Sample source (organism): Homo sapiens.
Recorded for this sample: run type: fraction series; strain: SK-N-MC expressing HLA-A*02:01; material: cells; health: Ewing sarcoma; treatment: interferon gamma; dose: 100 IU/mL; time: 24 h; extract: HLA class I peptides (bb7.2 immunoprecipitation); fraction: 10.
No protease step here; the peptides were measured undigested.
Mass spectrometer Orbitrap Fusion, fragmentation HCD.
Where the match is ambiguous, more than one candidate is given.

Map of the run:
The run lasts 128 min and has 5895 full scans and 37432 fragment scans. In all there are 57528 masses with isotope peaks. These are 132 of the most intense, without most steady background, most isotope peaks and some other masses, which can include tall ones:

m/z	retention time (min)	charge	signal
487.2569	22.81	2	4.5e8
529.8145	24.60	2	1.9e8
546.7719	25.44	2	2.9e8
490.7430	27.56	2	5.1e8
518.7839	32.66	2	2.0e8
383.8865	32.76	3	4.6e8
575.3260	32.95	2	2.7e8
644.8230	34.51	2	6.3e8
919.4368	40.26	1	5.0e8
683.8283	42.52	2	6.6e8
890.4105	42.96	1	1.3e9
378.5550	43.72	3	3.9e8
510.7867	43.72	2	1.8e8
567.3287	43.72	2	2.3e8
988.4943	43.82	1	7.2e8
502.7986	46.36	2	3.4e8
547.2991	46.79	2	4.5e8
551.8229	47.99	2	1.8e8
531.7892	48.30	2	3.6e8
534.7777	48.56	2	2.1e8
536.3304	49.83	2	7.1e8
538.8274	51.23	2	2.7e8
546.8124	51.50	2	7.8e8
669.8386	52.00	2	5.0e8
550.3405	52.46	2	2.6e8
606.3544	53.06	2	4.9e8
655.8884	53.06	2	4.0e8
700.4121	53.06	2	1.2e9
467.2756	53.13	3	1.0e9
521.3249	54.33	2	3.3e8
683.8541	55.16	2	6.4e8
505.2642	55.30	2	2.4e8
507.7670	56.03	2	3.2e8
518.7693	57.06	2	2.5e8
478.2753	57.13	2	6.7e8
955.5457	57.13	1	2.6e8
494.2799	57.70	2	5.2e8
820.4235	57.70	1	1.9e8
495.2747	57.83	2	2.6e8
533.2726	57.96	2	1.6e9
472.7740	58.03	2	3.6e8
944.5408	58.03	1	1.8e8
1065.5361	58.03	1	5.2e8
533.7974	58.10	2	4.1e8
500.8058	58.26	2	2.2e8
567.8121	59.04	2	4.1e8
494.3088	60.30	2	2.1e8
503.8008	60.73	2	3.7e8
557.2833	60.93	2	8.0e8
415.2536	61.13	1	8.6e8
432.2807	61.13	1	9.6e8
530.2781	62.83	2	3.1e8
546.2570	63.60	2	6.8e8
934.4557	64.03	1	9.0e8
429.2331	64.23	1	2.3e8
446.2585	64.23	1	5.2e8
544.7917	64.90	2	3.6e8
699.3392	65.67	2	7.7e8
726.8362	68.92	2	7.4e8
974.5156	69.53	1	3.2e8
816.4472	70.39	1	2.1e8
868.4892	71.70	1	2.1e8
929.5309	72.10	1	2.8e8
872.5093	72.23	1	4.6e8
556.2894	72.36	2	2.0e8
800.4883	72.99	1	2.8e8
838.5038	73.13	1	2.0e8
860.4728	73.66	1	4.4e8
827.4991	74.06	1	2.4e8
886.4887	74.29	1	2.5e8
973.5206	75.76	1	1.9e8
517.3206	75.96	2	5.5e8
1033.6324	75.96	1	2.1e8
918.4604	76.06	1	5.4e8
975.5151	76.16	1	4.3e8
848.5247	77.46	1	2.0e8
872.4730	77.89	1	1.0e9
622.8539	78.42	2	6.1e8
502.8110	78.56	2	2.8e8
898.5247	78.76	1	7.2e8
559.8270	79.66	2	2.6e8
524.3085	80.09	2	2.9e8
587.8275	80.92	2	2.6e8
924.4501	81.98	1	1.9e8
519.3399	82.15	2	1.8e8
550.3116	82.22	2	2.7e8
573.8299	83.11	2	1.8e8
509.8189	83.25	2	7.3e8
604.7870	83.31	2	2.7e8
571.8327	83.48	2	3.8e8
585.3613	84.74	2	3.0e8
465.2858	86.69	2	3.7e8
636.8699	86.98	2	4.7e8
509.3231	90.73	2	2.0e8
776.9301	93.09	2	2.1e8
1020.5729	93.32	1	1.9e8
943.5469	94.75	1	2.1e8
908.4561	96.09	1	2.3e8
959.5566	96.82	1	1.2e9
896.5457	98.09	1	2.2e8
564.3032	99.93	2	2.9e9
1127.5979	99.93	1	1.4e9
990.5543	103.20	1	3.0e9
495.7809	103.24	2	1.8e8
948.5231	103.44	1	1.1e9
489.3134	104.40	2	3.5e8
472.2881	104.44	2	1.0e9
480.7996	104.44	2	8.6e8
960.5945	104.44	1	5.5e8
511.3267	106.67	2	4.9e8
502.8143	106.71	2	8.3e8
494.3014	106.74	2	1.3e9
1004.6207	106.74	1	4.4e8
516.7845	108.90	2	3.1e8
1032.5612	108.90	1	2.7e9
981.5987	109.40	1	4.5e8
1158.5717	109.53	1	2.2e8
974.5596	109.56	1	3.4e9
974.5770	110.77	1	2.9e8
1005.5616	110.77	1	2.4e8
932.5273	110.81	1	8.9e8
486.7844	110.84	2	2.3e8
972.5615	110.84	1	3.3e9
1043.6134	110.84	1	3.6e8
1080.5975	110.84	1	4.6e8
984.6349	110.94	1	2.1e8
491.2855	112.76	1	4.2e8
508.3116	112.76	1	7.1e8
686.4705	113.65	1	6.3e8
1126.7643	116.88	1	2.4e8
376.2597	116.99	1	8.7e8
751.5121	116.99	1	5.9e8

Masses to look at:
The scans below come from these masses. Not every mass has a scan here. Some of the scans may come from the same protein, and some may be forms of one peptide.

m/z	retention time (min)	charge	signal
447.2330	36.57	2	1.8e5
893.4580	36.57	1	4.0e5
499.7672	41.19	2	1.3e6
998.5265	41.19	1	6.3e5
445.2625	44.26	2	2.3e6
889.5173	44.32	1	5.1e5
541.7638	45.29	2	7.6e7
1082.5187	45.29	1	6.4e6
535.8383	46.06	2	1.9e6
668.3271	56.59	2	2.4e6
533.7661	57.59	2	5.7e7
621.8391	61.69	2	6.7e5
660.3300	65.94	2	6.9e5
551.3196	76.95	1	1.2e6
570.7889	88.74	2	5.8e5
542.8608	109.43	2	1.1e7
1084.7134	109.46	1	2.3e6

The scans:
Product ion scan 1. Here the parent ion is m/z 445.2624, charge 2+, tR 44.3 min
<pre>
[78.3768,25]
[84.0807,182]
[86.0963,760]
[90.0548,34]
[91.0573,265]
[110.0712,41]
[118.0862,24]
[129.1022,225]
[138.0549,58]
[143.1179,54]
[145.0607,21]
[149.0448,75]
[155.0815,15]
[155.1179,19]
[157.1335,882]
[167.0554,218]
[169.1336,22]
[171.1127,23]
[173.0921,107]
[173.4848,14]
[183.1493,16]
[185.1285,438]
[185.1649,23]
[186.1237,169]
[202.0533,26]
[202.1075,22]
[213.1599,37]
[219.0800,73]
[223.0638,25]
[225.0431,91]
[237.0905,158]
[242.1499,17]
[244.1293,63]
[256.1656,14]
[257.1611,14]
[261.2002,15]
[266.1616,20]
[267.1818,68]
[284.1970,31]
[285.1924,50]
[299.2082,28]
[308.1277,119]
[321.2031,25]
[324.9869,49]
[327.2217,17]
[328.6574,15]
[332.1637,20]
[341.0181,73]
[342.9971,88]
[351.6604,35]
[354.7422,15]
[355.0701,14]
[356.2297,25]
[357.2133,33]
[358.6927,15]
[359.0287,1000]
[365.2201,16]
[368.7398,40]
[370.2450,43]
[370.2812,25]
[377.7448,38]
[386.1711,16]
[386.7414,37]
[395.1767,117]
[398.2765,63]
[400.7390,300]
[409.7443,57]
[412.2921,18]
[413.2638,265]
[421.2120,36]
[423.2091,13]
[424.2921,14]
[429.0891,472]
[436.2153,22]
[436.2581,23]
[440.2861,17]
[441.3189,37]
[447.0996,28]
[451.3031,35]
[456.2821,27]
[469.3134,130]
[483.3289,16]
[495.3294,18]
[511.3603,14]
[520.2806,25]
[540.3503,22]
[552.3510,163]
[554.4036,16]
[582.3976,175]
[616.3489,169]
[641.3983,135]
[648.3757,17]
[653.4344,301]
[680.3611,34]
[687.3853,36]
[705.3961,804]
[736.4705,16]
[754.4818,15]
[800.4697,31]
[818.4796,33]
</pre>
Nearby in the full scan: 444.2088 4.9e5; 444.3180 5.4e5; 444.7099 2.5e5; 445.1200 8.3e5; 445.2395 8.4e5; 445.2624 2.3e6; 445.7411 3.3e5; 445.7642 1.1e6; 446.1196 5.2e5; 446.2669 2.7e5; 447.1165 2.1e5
Fragment matches:
84.0807	imm K-NH3
86.0963	imm L/I
90.0548	y1+
143.1179	int LG-CO
157.1335	a2+
171.1127	int LG
173.0921	y2-CH4SO+
185.1285	b2+
185.1649	int VL-CO
186.1237	int GK
213.1599	int VL
219.0800	y2-H2O+
237.0905	y2+
242.1499	b3+
244.1293	y3-CH4SO+
284.1970	int VLA
285.1924	int GKV
299.2082	int LGK
308.1277	y3+
327.2217	b7++
332.1637	int LAM[Oxidation]
357.2133	y4-CH4SO+
370.2450	b4+
377.7448	y8-CH4SO++
398.2765	int LGKV
400.7390	b8++
409.7443	y8++
412.2921	int KVLA
413.2638	prec-CH4SO++
421.2120	y4+
436.2581	prec-H2O++
441.3189	a5+
451.3031	b5-H2O+
456.2821	y5-CH4SO+
469.3134	b5+
520.2806	y5+
554.4036	a6+
582.3976	b6+
641.3983	y7-CH4SO+
648.3757	y6+
653.4344	b7+
705.3961	y7+
736.4705	b8-CH4SO+
754.4818	y8-CH4SO+
800.4697	b8+
818.4796	y8+
Top hit: ALGKVLAM[Oxidation]A
Confidence: 0.99
Source protein: Multiple epidermal growth factor-like domains protein 8 (MEGF8, Q7Z7M0)

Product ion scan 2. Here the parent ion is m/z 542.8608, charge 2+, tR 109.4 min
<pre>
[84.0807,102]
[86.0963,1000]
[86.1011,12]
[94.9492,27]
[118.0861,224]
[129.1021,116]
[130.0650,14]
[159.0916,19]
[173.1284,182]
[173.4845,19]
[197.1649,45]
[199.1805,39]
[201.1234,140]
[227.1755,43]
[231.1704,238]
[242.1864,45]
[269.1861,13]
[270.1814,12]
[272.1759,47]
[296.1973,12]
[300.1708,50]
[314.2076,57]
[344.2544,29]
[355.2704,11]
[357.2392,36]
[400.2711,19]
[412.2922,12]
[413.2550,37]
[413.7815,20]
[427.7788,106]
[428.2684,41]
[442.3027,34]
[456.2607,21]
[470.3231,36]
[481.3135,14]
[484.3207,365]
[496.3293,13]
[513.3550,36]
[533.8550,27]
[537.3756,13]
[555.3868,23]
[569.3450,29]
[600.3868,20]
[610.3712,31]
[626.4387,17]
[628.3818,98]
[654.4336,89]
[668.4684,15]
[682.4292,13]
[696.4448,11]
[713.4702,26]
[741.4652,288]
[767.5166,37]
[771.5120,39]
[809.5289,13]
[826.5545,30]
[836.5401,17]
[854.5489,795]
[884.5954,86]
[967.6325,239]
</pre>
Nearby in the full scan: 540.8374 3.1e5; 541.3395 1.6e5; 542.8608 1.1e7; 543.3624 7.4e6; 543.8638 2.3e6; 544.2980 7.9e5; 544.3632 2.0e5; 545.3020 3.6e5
Fragment matches:
84.0807	imm K-NH3
86.0963	imm L/I
118.0861	y1+
159.0916	imm W
173.1284	a2+
199.1805	int LI-CO
201.1234	b2+
227.1755	int LI
231.1704	y2+
242.1864	int IK
272.1759	int WI-CO
296.1973	b3-H2O+
300.1708	int WI
314.2076	b3+
344.2544	y3+
355.2704	int LIK
413.2550	int WIL
427.7788	b7++
428.2684	int IKW
442.3027	b4+
484.3207	b8++
533.8550	prec-H2O++
600.3868	a5+
610.3712	b5-H2O+
628.3818	b5+
713.4702	a6+
741.4652	b6+
771.5120	y6+
826.5545	a7+
836.5401	b7-H2O+
854.5489	b7+
884.5954	y7+
967.6325	b8+
Top hit: SLIKWILIV
Confidence: 0.99
Source protein: NEDD4 family-interacting protein 1 (NDFIP1, Q9BT67) (or a close relative)

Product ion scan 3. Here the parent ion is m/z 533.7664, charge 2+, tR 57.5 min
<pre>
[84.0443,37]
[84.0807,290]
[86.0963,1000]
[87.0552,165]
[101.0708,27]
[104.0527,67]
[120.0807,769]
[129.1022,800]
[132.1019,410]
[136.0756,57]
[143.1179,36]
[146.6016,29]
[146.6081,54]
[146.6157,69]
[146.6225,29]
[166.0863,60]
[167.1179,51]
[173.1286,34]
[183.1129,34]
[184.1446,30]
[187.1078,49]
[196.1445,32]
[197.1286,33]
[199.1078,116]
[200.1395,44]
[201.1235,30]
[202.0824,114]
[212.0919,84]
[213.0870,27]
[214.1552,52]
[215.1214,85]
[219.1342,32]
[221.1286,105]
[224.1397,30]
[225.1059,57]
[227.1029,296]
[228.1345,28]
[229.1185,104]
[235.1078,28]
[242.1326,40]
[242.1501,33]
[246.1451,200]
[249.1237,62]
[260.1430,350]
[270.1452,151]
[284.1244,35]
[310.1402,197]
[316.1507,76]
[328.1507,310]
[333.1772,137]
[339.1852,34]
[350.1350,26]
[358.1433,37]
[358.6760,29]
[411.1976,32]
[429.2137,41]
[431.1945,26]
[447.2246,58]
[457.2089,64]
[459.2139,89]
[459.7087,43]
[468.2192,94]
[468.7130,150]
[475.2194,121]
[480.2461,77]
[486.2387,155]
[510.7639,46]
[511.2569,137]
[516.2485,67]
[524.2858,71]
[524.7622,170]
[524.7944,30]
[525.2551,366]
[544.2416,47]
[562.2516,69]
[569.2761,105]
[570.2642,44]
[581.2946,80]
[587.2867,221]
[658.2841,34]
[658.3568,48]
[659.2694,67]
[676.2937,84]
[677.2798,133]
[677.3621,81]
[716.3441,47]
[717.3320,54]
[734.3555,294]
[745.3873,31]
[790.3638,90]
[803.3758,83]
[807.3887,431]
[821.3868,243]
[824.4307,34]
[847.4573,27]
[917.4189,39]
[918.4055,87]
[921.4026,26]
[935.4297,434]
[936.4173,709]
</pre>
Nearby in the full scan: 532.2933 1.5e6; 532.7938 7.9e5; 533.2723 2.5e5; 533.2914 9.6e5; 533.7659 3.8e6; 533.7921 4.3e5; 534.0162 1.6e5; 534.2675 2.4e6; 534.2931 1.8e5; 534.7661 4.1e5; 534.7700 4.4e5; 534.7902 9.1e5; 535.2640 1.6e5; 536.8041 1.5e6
Fragment matches:
84.0443	imm E-H2O
84.0807	imm K-NH3
86.0963	imm L/I
87.0552	imm N
104.0527	imm M
120.0807	imm F
132.1019	y1+
199.1078	int PE-CO
202.0824	int SN
221.1286	int TF-CO
227.1029	int PE
228.1345	y2-H2O+
229.1185	y2-NH3+
235.1078	b4-NH3++
242.1326	b2-H2O+
246.1451	y2+
249.1237	int TF
260.1430	b2+
310.1402	int PET-H2O
316.1507	y3-NH3+
328.1507	int PET
333.1772	y3+
339.1852	b3-H2O+
358.1433	int MPE
358.6760	b6-H2O++
411.1976	b7++
459.2139	b8-H2O++
459.7087	b8-NH3++
468.2192	b8++
475.2194	int PETF
480.2461	y4+
486.2387	b4+
524.7622	prec-H2O++
525.2551	prec-NH3++
562.2516	int PETFS
569.2761	b5-H2O+
570.2642	b5-NH3+
581.2946	y5+
587.2867	b5+
676.2937	int PETFSN
716.3441	b6-H2O+
717.3320	b6-NH3+
734.3555	b6+
790.3638	y7-NH3+
803.3758	b7-H2O+
807.3887	y7+
821.3868	b7+
917.4189	b8-H2O+
918.4055	b8-NH3+
921.4026	y8-NH3+
935.4297	b8+
Top hit: KMPETFSNL
Confidence: 0.99
Source protein: NEDD4 family-interacting protein 1 (NDFIP1, Q9BT67)

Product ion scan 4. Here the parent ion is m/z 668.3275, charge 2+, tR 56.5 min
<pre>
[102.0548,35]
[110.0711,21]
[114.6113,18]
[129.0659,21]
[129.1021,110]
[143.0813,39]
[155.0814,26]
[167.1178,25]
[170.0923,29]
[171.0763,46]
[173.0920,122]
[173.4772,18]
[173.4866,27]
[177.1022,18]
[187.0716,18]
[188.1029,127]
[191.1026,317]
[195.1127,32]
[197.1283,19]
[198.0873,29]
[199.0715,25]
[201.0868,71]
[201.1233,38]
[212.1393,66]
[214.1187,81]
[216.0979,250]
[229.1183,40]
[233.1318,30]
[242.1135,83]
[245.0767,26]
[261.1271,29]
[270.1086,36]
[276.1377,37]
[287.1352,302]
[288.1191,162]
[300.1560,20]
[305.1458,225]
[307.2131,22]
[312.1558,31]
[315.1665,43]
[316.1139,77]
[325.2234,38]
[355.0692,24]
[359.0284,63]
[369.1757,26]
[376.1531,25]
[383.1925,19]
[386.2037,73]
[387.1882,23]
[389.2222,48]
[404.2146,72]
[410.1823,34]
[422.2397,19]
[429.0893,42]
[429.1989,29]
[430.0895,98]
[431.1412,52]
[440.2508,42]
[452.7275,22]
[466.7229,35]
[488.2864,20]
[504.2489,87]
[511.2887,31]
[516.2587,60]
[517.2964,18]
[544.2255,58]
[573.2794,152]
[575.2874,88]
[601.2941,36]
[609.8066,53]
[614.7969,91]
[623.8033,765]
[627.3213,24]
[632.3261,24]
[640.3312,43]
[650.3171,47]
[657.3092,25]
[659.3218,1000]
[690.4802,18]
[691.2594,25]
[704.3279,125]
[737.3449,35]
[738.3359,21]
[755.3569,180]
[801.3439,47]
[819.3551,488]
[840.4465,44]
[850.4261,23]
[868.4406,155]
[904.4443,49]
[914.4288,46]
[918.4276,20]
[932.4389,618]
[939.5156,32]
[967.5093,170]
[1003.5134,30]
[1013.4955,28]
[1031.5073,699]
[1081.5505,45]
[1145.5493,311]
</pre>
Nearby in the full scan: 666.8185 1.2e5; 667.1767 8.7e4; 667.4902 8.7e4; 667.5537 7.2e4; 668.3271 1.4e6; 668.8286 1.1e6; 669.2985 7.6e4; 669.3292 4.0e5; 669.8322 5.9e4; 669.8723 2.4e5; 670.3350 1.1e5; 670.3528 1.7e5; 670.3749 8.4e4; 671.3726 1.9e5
Fragment matches:
102.0548	imm E
173.0920	y2-H2O+
187.0716	int DA
188.1029	int NT-CO
191.1026	y2+
198.0873	int NT-H2O
201.0868	int AE
201.1233	int LD-CO
212.1393	b2-CH4SO+
214.1187	int VN
216.0979	int NT
229.1183	int LD
233.1318	int M[Oxidation]L-CO
245.0767	int ED
261.1271	int M[Oxidation]L
276.1377	b2+
287.1352	y3-H2O+
288.1191	y3-NH3+
300.1560	int LDA
305.1458	y3+
315.1665	int VNT
316.1139	int DAE
325.2234	b3-CH4SO+
376.1531	int M[Oxidation]LD
386.2037	y4-H2O+
387.1882	y4-NH3+
389.2222	b3+
404.2146	y4+
410.1823	b7++
429.1989	int LDAE
431.1412	int DAED
440.2508	b4-CH4SO+
466.7229	b8++
504.2489	b4+
511.2887	b5-CH4SO+
516.2587	b9++
517.2964	y5+
573.2794	b10++
575.2874	b5+
614.7969	b11-H2O++
623.8033	b11++
632.3261	y6+
640.3312	b6-CH4SO+
659.3218	prec-H2O++
704.3279	b6+
755.3569	b7-CH4SO+
801.3439	b7-H2O+
819.3551	b7+
868.4406	b8-CH4SO+
904.4443	a8+
914.4288	b8-H2O+
932.4389	b8+
967.5093	b9-CH4SO+
1003.5134	a9+
1013.4955	b9-H2O+
1031.5073	b9+
1081.5505	b10-CH4SO+
1145.5493	b10+
Top hit: KM[Oxidation]LDAEDIVNTA
Confidence: 0.99
Source protein: Alpha-actinin-4 (ACTN4, O43707)

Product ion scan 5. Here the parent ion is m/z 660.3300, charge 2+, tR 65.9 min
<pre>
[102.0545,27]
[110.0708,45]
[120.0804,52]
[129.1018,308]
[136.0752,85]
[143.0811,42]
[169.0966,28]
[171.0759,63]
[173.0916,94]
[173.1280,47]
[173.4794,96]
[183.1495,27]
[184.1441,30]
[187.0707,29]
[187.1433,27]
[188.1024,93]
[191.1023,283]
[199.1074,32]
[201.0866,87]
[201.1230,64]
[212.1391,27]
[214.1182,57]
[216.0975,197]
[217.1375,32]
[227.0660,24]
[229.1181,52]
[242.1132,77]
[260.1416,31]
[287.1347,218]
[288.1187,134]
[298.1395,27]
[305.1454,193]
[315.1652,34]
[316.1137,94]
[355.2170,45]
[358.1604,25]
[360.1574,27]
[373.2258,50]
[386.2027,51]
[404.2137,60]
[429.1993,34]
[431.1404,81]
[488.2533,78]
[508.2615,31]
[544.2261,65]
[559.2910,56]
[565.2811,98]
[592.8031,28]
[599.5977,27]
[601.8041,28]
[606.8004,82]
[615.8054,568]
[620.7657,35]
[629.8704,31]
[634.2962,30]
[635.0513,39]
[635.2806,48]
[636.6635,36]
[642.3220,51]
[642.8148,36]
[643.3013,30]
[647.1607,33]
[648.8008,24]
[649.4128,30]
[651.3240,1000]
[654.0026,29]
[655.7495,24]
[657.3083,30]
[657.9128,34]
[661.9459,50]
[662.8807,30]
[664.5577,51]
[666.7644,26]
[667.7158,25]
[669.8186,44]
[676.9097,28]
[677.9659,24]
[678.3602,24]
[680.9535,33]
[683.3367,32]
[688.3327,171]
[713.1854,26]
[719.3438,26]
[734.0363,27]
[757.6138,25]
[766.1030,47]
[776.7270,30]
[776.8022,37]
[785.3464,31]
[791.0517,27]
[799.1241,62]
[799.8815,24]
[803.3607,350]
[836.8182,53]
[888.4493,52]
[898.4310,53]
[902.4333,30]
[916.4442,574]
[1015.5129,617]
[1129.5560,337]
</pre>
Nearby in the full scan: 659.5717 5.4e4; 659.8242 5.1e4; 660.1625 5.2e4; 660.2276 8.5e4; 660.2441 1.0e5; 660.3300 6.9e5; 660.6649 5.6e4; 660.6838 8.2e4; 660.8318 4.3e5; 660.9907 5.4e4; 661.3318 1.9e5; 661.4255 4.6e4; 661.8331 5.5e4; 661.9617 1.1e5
Relative to scan 4, the neutral mass is about 15.99 Da lighter. The peaks in common include that scan's y2+, y3+ and y4+. Shifted by that mass: scan 4's b2+ to 260.1416, b3+ to 373.2258, b4+ to 488.2533, b5+ to 559.2910, b6+ to 688.3327.
Fragment matches:
102.0545	imm E
173.0916	y2-H2O+
187.0707	int DA
188.1024	int NT-CO
191.1023	y2+
201.0866	int AE
201.1230	int LD-CO
214.1182	int VN
216.0975	int NT
229.1181	int LD
260.1416	b2+
287.1347	y3-H2O+
288.1187	y3-NH3+
305.1454	y3+
315.1652	int VNT
316.1137	int DAE
355.2170	b3-H2O+
358.1604	int EDI
360.1574	int MLD
373.2258	b3+
386.2027	y4-H2O+
404.2137	y4+
429.1993	int LDAE
431.1404	int DAED
488.2533	b4+
508.2615	b9++
559.2910	b5+
565.2811	b10++
606.8004	b11-H2O++
615.8054	b11++
651.3240	prec-H2O++
688.3327	b6+
785.3464	b7-H2O+
803.3607	b7+
888.4493	a8+
898.4310	b8-H2O+
916.4442	b8+
1015.5129	b9+
1129.5560	b10+
Top hit: KMLDAEDIVNTA
Confidence: 0.99
Source protein: Alpha-actinin-4 (ACTN4, O43707)

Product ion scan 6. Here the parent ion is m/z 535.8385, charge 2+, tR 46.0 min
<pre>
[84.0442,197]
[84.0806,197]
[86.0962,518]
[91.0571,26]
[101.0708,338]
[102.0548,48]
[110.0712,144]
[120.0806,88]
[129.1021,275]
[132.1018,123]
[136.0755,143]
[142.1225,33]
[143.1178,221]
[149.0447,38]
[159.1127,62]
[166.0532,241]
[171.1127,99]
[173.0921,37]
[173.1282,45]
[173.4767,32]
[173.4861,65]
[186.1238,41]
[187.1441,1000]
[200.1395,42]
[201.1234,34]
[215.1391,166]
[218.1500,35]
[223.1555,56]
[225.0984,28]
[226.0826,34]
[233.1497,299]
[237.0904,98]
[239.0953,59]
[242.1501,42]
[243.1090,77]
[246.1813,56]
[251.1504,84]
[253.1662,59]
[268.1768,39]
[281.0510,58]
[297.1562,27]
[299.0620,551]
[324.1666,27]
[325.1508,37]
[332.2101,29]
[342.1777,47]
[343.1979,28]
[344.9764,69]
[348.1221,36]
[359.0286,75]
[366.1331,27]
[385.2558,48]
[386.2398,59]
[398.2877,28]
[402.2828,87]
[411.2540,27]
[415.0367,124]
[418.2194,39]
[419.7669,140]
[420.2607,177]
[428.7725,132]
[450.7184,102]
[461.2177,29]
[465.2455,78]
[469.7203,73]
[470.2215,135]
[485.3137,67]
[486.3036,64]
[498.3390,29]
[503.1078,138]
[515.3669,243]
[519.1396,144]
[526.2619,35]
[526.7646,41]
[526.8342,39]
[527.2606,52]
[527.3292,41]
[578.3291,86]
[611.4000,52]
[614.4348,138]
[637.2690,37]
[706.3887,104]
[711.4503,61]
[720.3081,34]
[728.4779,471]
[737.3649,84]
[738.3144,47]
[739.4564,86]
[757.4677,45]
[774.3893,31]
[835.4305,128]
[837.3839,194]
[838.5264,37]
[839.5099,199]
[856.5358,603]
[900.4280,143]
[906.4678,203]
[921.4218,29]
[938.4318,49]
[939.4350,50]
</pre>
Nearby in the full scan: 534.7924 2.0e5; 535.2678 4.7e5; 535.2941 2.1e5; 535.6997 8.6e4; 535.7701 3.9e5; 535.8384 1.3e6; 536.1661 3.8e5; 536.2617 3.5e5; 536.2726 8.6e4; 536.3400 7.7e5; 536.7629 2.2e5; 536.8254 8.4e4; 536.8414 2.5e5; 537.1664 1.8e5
Fragment matches:
84.0442	imm Q-NH3
84.0806	imm K-NH3
86.0962	imm L/I
101.0708	imm Q
187.1441	a2+
215.1391	b2+
246.1813	y2+
342.1777	int QNV
343.1979	b3+
385.2558	y3-NH3+
398.2877	int LRK
402.2828	y3+
420.2607	y7-NH3++
428.7725	y7++
485.3137	y8++
498.3390	y4-NH3+
515.3669	y4+
526.8342	prec-H2O++
527.3292	prec-NH3++
614.4348	y5+
711.4503	y6-NH3+
728.4779	y6+
839.5099	y7-NH3+
856.5358	y7+
Top hit: TLQNVLRKV
Confidence: 0.99
Source protein: Importin subunit beta-1 (KPNB1, Q14974)
Probably co-isolated: HLVDIQEAM[Oxidation], charge 2, m/z 536.26; its peaks: y1+ 166.0532, y2+ 237.0904, b2+ 251.1504, y3+ 366.1331, b4+ 465.2455, b5+ 578.3291, b6+ 706.3887, b7+ 835.4305, b8+ 906.4678

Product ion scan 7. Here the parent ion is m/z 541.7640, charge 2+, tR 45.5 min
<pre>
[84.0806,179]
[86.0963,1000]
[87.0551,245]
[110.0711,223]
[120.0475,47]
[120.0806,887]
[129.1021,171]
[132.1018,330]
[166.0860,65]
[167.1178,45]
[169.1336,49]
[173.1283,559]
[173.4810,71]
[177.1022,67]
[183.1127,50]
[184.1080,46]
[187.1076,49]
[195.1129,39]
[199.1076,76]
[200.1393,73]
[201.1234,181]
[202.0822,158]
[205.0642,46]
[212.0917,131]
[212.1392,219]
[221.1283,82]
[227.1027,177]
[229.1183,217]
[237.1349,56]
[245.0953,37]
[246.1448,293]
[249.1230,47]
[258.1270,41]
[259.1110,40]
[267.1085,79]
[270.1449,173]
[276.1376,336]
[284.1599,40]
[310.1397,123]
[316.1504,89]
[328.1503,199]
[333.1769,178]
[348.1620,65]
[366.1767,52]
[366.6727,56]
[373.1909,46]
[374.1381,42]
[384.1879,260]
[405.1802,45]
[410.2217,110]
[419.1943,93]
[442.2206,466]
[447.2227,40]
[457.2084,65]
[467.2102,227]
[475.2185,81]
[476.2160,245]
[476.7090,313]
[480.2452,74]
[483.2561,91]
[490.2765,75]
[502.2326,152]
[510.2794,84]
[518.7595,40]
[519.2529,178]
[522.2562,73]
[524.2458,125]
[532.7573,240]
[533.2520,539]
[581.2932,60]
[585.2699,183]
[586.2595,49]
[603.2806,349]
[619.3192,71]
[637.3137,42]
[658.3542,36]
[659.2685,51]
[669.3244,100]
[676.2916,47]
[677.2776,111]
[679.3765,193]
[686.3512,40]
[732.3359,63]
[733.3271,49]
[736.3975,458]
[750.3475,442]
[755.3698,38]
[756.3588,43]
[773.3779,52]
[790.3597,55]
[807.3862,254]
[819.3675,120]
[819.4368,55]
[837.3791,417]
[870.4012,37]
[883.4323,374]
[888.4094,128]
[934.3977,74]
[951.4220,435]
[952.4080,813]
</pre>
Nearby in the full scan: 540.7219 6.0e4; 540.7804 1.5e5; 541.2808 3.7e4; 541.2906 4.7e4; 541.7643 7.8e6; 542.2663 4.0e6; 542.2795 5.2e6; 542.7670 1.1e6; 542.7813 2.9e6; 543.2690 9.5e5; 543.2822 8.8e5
Compared with scan 3, the neutral mass is about 16.00 Da heavier. Recurring here: scan 3's y1+, y2+, y3+, y4+, y5+ and y7+. Moved by the same mass: scan 3's b2+ to 276.1376, b4+ to 502.2326, b5+ to 603.2806, b6+ to 750.3475, b7+ to 837.3791.
Fragment matches:
84.0806	imm K-NH3
86.0963	imm L/I
87.0551	imm N
120.0806	imm F
132.1018	y1+
199.1076	int PE-CO
202.0822	int SN
212.1392	b2-CH4SO+
221.1283	int TF-CO
227.1027	int PE
229.1183	y2-NH3+
245.0953	int M[Oxidation]P
246.1448	y2+
249.1230	int TF
258.1270	b2-H2O+
259.1110	b2-NH3+
276.1376	b2+
310.1397	int PET-H2O
316.1504	y3-NH3+
328.1503	int PET
333.1769	y3+
366.6727	b6-H2O++
373.1909	b3+
374.1381	int M[Oxidation]PE
419.1943	b7++
467.2102	b8-H2O++
475.2185	int PETF
476.2160	b8++
480.2452	y4+
502.2326	b4+
532.7573	prec-H2O++
533.2520	prec-NH3++
581.2932	y5+
585.2699	b5-H2O+
586.2595	b5-NH3+
603.2806	b5+
676.2916	int PETFSN
686.3512	b6-CH4SO+
732.3359	b6-H2O+
733.3271	b6-NH3+
750.3475	b6+
773.3779	b7-CH4SO+
790.3597	y7-NH3+
807.3862	y7+
819.3675	b7-H2O+
837.3791	b7+
934.3977	b8-NH3+
951.4220	b8+
Top hit: KM[Oxidation]PETFSNL
Confidence: 0.99
Source protein: NEDD4 family-interacting protein 1 (NDFIP1, Q9BT67)
Probably co-isolated: SLM[Oxidation]GPVVHEV, charge 2, m/z 542.28; its peaks: b2+ 201.1234, y3+ 384.1879, b4+ 405.1802, y4+ 483.2561, y6+ 679.3765, y7+ 736.3975, y8+ 883.4323

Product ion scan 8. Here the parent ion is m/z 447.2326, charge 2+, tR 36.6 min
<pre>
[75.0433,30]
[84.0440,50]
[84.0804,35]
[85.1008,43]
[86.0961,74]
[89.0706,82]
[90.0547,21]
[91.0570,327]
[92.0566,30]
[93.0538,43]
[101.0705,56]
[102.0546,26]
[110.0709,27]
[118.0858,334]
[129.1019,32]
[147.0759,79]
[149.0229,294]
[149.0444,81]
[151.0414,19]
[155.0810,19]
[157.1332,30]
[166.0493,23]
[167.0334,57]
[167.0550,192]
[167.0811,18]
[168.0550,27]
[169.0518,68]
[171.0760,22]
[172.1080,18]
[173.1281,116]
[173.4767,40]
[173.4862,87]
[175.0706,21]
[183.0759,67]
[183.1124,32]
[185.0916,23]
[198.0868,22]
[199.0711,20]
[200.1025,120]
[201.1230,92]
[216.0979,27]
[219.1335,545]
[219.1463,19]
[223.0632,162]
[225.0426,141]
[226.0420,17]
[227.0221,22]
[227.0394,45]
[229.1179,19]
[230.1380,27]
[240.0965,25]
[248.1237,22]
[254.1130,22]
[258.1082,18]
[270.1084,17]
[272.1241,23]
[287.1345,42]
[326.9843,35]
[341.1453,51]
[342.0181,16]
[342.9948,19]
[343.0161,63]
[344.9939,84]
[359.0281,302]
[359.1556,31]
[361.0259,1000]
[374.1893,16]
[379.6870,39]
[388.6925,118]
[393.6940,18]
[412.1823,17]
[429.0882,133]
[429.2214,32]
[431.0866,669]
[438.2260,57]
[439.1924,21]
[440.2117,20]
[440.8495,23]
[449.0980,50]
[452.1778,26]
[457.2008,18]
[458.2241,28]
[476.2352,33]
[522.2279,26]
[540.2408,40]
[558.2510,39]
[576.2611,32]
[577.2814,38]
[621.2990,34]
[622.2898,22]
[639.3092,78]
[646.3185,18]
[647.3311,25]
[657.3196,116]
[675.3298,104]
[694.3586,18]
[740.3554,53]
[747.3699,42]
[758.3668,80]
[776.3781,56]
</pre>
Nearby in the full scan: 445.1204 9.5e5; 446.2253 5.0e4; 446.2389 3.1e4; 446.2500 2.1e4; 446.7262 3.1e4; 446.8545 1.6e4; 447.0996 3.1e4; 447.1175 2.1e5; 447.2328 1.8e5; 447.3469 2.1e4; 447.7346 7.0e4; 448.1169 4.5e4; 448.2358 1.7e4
Fragment matches:
84.0440	imm Q-NH3
101.0705	imm Q
118.0858	y1+
172.1080	a2+
183.0759	b2-NH3+
200.1025	b2+
201.1230	y2-H2O+
219.1335	y2+
270.1084	b3-NH3+
287.1345	b3+
438.2260	prec-H2O++
457.2008	b5-H2O+
558.2510	b6-H2O+
576.2611	b6+
647.3311	a7+
657.3196	b7-H2O+
675.3298	b7+
694.3586	y7+
758.3668	b8-H2O+
776.3781	b8+
Top hit: AQSSTTVTV
Confidence: 0.99
Source protein: Nectin-3 (NECTIN3, Q9NQS3)

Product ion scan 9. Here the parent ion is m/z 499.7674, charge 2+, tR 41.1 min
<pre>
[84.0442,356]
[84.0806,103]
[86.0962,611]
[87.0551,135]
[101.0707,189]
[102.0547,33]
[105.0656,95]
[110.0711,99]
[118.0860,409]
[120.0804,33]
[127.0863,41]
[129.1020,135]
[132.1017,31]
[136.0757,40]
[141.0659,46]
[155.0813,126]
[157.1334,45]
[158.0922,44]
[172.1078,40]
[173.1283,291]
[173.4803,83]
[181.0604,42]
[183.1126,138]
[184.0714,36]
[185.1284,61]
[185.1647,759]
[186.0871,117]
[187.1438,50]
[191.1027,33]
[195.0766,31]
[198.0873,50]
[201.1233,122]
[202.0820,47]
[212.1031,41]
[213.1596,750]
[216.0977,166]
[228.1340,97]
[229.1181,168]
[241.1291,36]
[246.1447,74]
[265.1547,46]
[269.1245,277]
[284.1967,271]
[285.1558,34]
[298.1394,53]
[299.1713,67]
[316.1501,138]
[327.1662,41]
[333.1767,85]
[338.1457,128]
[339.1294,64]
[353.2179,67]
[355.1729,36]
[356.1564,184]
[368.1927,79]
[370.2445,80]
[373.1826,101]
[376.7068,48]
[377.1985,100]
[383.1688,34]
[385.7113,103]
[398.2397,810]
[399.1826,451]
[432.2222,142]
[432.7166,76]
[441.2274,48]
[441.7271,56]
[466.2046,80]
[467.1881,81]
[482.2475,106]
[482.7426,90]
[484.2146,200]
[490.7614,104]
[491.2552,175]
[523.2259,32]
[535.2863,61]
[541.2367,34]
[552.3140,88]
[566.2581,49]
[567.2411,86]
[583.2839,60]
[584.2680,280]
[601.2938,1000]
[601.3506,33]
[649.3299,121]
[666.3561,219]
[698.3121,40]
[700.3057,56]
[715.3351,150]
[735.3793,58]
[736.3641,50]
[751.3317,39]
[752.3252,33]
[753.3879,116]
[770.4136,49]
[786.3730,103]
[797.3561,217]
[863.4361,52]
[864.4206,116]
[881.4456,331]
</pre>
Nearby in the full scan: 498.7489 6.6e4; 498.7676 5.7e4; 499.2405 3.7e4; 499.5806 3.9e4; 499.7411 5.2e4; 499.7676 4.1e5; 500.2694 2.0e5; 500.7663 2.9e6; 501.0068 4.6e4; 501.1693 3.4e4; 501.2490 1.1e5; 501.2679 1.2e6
Fragment matches:
84.0442	imm Q-NH3
86.0962	imm L/I
87.0551	imm N
101.0707	imm Q
118.0860	y1+
127.0863	int PG-CO
155.0813	int PG
157.1334	int LA-CO
158.0922	int AN-CO
184.0714	int NS-H2O
185.1284	int LA
185.1647	a2+
186.0871	int AN
198.0873	int SQ-H2O
202.0820	int NS
212.1031	int NP
213.1596	b2+
216.0977	int SQ
228.1340	y2-H2O+
229.1181	y2-NH3+
246.1447	y2+
269.1245	int NPG
284.1967	b3+
299.1713	int LAN
316.1501	y3-NH3+
333.1767	y3+
356.1564	int PGNS
370.2445	a4+
383.1688	int NPGN
398.2397	b4+
484.2146	int PGNSQ
490.7614	prec-H2O++
491.2552	prec-NH3++
535.2863	b6-NH3+
552.3140	b6+
583.2839	y6-H2O+
584.2680	y6-NH3+
601.2938	y6+
649.3299	b7-NH3+
666.3561	b7+
698.3121	y7-NH3+
715.3351	y7+
735.3793	b8-H2O+
736.3641	b8-NH3+
753.3879	b8+
786.3730	y8+
863.4361	b9-H2O+
864.4206	b9-NH3+
881.4456	b9+
Top hit: VLANPGNSQV
Confidence: 0.99
Source protein: Importin subunit beta-1 (KPNB1, Q14974)

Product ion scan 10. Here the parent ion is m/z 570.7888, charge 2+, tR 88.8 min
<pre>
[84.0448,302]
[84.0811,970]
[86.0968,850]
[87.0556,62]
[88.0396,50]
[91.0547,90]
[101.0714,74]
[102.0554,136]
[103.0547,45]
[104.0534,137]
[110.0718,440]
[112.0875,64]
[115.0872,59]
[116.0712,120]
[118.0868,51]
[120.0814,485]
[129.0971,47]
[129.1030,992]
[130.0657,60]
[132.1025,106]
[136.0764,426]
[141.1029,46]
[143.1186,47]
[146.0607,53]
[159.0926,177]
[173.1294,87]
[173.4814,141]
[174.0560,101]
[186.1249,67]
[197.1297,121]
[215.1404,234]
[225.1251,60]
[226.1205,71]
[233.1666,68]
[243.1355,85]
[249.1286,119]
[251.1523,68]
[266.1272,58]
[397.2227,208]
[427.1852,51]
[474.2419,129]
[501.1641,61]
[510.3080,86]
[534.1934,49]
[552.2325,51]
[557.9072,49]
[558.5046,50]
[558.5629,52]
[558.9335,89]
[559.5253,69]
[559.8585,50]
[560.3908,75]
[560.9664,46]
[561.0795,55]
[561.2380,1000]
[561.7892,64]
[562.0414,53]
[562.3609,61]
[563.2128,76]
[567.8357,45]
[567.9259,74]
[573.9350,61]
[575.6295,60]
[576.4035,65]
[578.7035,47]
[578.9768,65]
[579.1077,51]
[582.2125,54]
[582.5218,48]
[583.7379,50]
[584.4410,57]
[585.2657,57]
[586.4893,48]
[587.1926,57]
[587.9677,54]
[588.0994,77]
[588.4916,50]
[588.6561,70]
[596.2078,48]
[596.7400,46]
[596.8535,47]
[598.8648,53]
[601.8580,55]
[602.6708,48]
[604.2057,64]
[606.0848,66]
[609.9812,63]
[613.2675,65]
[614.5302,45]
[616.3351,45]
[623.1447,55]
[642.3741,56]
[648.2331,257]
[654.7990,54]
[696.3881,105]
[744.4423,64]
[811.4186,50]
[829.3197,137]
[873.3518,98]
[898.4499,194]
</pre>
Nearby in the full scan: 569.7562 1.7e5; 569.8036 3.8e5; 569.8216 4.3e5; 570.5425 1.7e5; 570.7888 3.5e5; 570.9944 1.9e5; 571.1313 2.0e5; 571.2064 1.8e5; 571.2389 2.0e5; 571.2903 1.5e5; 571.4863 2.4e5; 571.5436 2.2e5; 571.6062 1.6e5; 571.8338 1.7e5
Fragment matches:
84.0448	imm E-H2O
86.0968	imm L/I
88.0396	imm D
101.0714	imm Q
102.0554	a1+
110.0718	imm H
132.1025	y1+
159.0926	imm W
215.1404	a2+
225.1251	b2-H2O+
243.1355	b2+
397.2227	y3+
427.1852	b4-H2O+
510.3080	y4+
561.7892	prec-H2O++
613.2675	b5-H2O+
696.3881	y5+
811.4186	y6+
898.4499	y7+
Top hit: ELSDWIHQL
Confidence: 0.99
Source protein: Troponin T, slow skeletal muscle (TNNT1, P13805)

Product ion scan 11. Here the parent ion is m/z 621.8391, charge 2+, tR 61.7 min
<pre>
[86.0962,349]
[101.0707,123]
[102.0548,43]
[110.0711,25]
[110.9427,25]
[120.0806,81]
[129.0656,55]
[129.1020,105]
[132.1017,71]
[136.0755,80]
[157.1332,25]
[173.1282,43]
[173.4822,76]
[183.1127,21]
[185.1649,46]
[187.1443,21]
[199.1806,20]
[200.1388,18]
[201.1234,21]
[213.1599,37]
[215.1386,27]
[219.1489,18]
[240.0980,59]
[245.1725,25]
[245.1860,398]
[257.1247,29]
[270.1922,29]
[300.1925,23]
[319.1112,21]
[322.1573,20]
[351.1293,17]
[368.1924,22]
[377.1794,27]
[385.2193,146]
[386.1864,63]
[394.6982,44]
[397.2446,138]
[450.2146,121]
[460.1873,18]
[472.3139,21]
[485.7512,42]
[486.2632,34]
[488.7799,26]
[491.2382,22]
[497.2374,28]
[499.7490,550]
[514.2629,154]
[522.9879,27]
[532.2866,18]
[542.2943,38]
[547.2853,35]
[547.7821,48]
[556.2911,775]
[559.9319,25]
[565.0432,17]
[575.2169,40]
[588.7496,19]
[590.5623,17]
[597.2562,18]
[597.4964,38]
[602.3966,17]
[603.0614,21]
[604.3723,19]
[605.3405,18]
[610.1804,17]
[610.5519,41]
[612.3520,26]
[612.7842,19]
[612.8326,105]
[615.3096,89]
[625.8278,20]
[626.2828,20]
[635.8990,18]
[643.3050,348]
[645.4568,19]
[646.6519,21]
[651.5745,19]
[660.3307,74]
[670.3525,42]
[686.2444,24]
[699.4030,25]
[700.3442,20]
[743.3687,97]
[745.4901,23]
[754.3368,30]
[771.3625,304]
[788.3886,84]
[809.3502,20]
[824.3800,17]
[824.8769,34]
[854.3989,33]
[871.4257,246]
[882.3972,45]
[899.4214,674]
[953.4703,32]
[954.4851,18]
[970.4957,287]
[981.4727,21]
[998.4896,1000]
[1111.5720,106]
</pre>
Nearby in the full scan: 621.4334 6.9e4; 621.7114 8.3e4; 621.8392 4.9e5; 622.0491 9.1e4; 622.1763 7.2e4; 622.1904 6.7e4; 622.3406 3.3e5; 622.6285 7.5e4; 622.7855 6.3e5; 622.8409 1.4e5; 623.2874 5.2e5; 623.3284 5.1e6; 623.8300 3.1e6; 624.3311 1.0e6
Fragment matches:
86.0962	imm L/I
101.0707	imm Q
102.0548	imm E
132.1017	y1+
185.1649	int VL-CO
213.1599	int VL
245.1860	y2+
257.1247	int QQ
270.1922	b2+
322.1573	b5++
368.1924	b3-NH3+
377.1794	b6-H2O++
385.2193	b3+
386.1864	b6++
450.2146	b7++
472.3139	y4+
491.2382	b8-NH3++
497.2374	b4-NH3+
499.7490	b8++
514.2629	b4+
547.2853	b9-H2O++
547.7821	b9-NH3++
556.2911	b9++
612.8326	prec-H2O++
615.3096	a5+
626.2828	b5-NH3+
643.3050	b5+
743.3687	a6+
754.3368	b6-NH3+
771.3625	b6+
871.4257	a7+
882.3972	b7-NH3+
899.4214	b7+
970.4957	a8+
981.4727	b8-NH3+
998.4896	b8+
1111.5720	b9+
Top hit: RLDEEQQVLL
Confidence: 0.99
Source protein: E3 ubiquitin-protein ligase TRIM39 (TRIM39, Q9HCM9)

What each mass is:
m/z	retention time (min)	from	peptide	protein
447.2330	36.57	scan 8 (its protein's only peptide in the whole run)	AQSSTTVTV	NECTIN3 (rests on one peptide)
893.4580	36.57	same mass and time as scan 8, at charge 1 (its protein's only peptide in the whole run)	AQSSTTVTV	NECTIN3 (rests on one peptide)
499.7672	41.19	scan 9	VLANPGNSQV	KPNB1
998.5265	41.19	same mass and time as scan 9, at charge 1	VLANPGNSQV	KPNB1
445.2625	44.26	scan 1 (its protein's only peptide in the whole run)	ALGKVLAM[Oxidation]A	MEGF8 (rests on one peptide)
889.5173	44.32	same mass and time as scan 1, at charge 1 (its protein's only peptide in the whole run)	ALGKVLAM[Oxidation]A	MEGF8 (rests on one peptide)
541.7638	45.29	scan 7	KM[Oxidation]PETFSNL	NDFIP1
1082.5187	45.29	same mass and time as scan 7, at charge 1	KM[Oxidation]PETFSNL	NDFIP1
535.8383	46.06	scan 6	TLQNVLRKV	KPNB1
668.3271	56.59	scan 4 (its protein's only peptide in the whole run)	KM[Oxidation]LDAEDIVNTA	ACTN4 (rests on one peptide)
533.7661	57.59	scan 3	KMPETFSNL	NDFIP1
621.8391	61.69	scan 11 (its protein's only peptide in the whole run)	RLDEEQQVLL	TRIM39 (rests on one peptide)
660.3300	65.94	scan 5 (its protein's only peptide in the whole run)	KMLDAEDIVNTA	ACTN4 (rests on one peptide)
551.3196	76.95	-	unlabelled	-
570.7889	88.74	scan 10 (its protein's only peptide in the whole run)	ELSDWIHQL	TNNT1 (rests on one peptide)
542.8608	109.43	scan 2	SLIKWILIV	NDFIP1 (or a close relative)
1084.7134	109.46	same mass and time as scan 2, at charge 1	SLIKWILIV	NDFIP1 (or a close relative)

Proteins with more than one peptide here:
- Scans 2, 3 and 7: 2 peptides of NEDD4 family-interacting protein 1 (NDFIP1, Q9BT67). These scans cover residues 156-164 and 204-212 of its 221 residues. 1 of the peptides could also come from a close relative.
- Scans 6 and 9: 2 peptides of Importin subunit beta-1 (KPNB1, Q14974). These scans cover residues 43-52 and 587-595 of its 876 residues.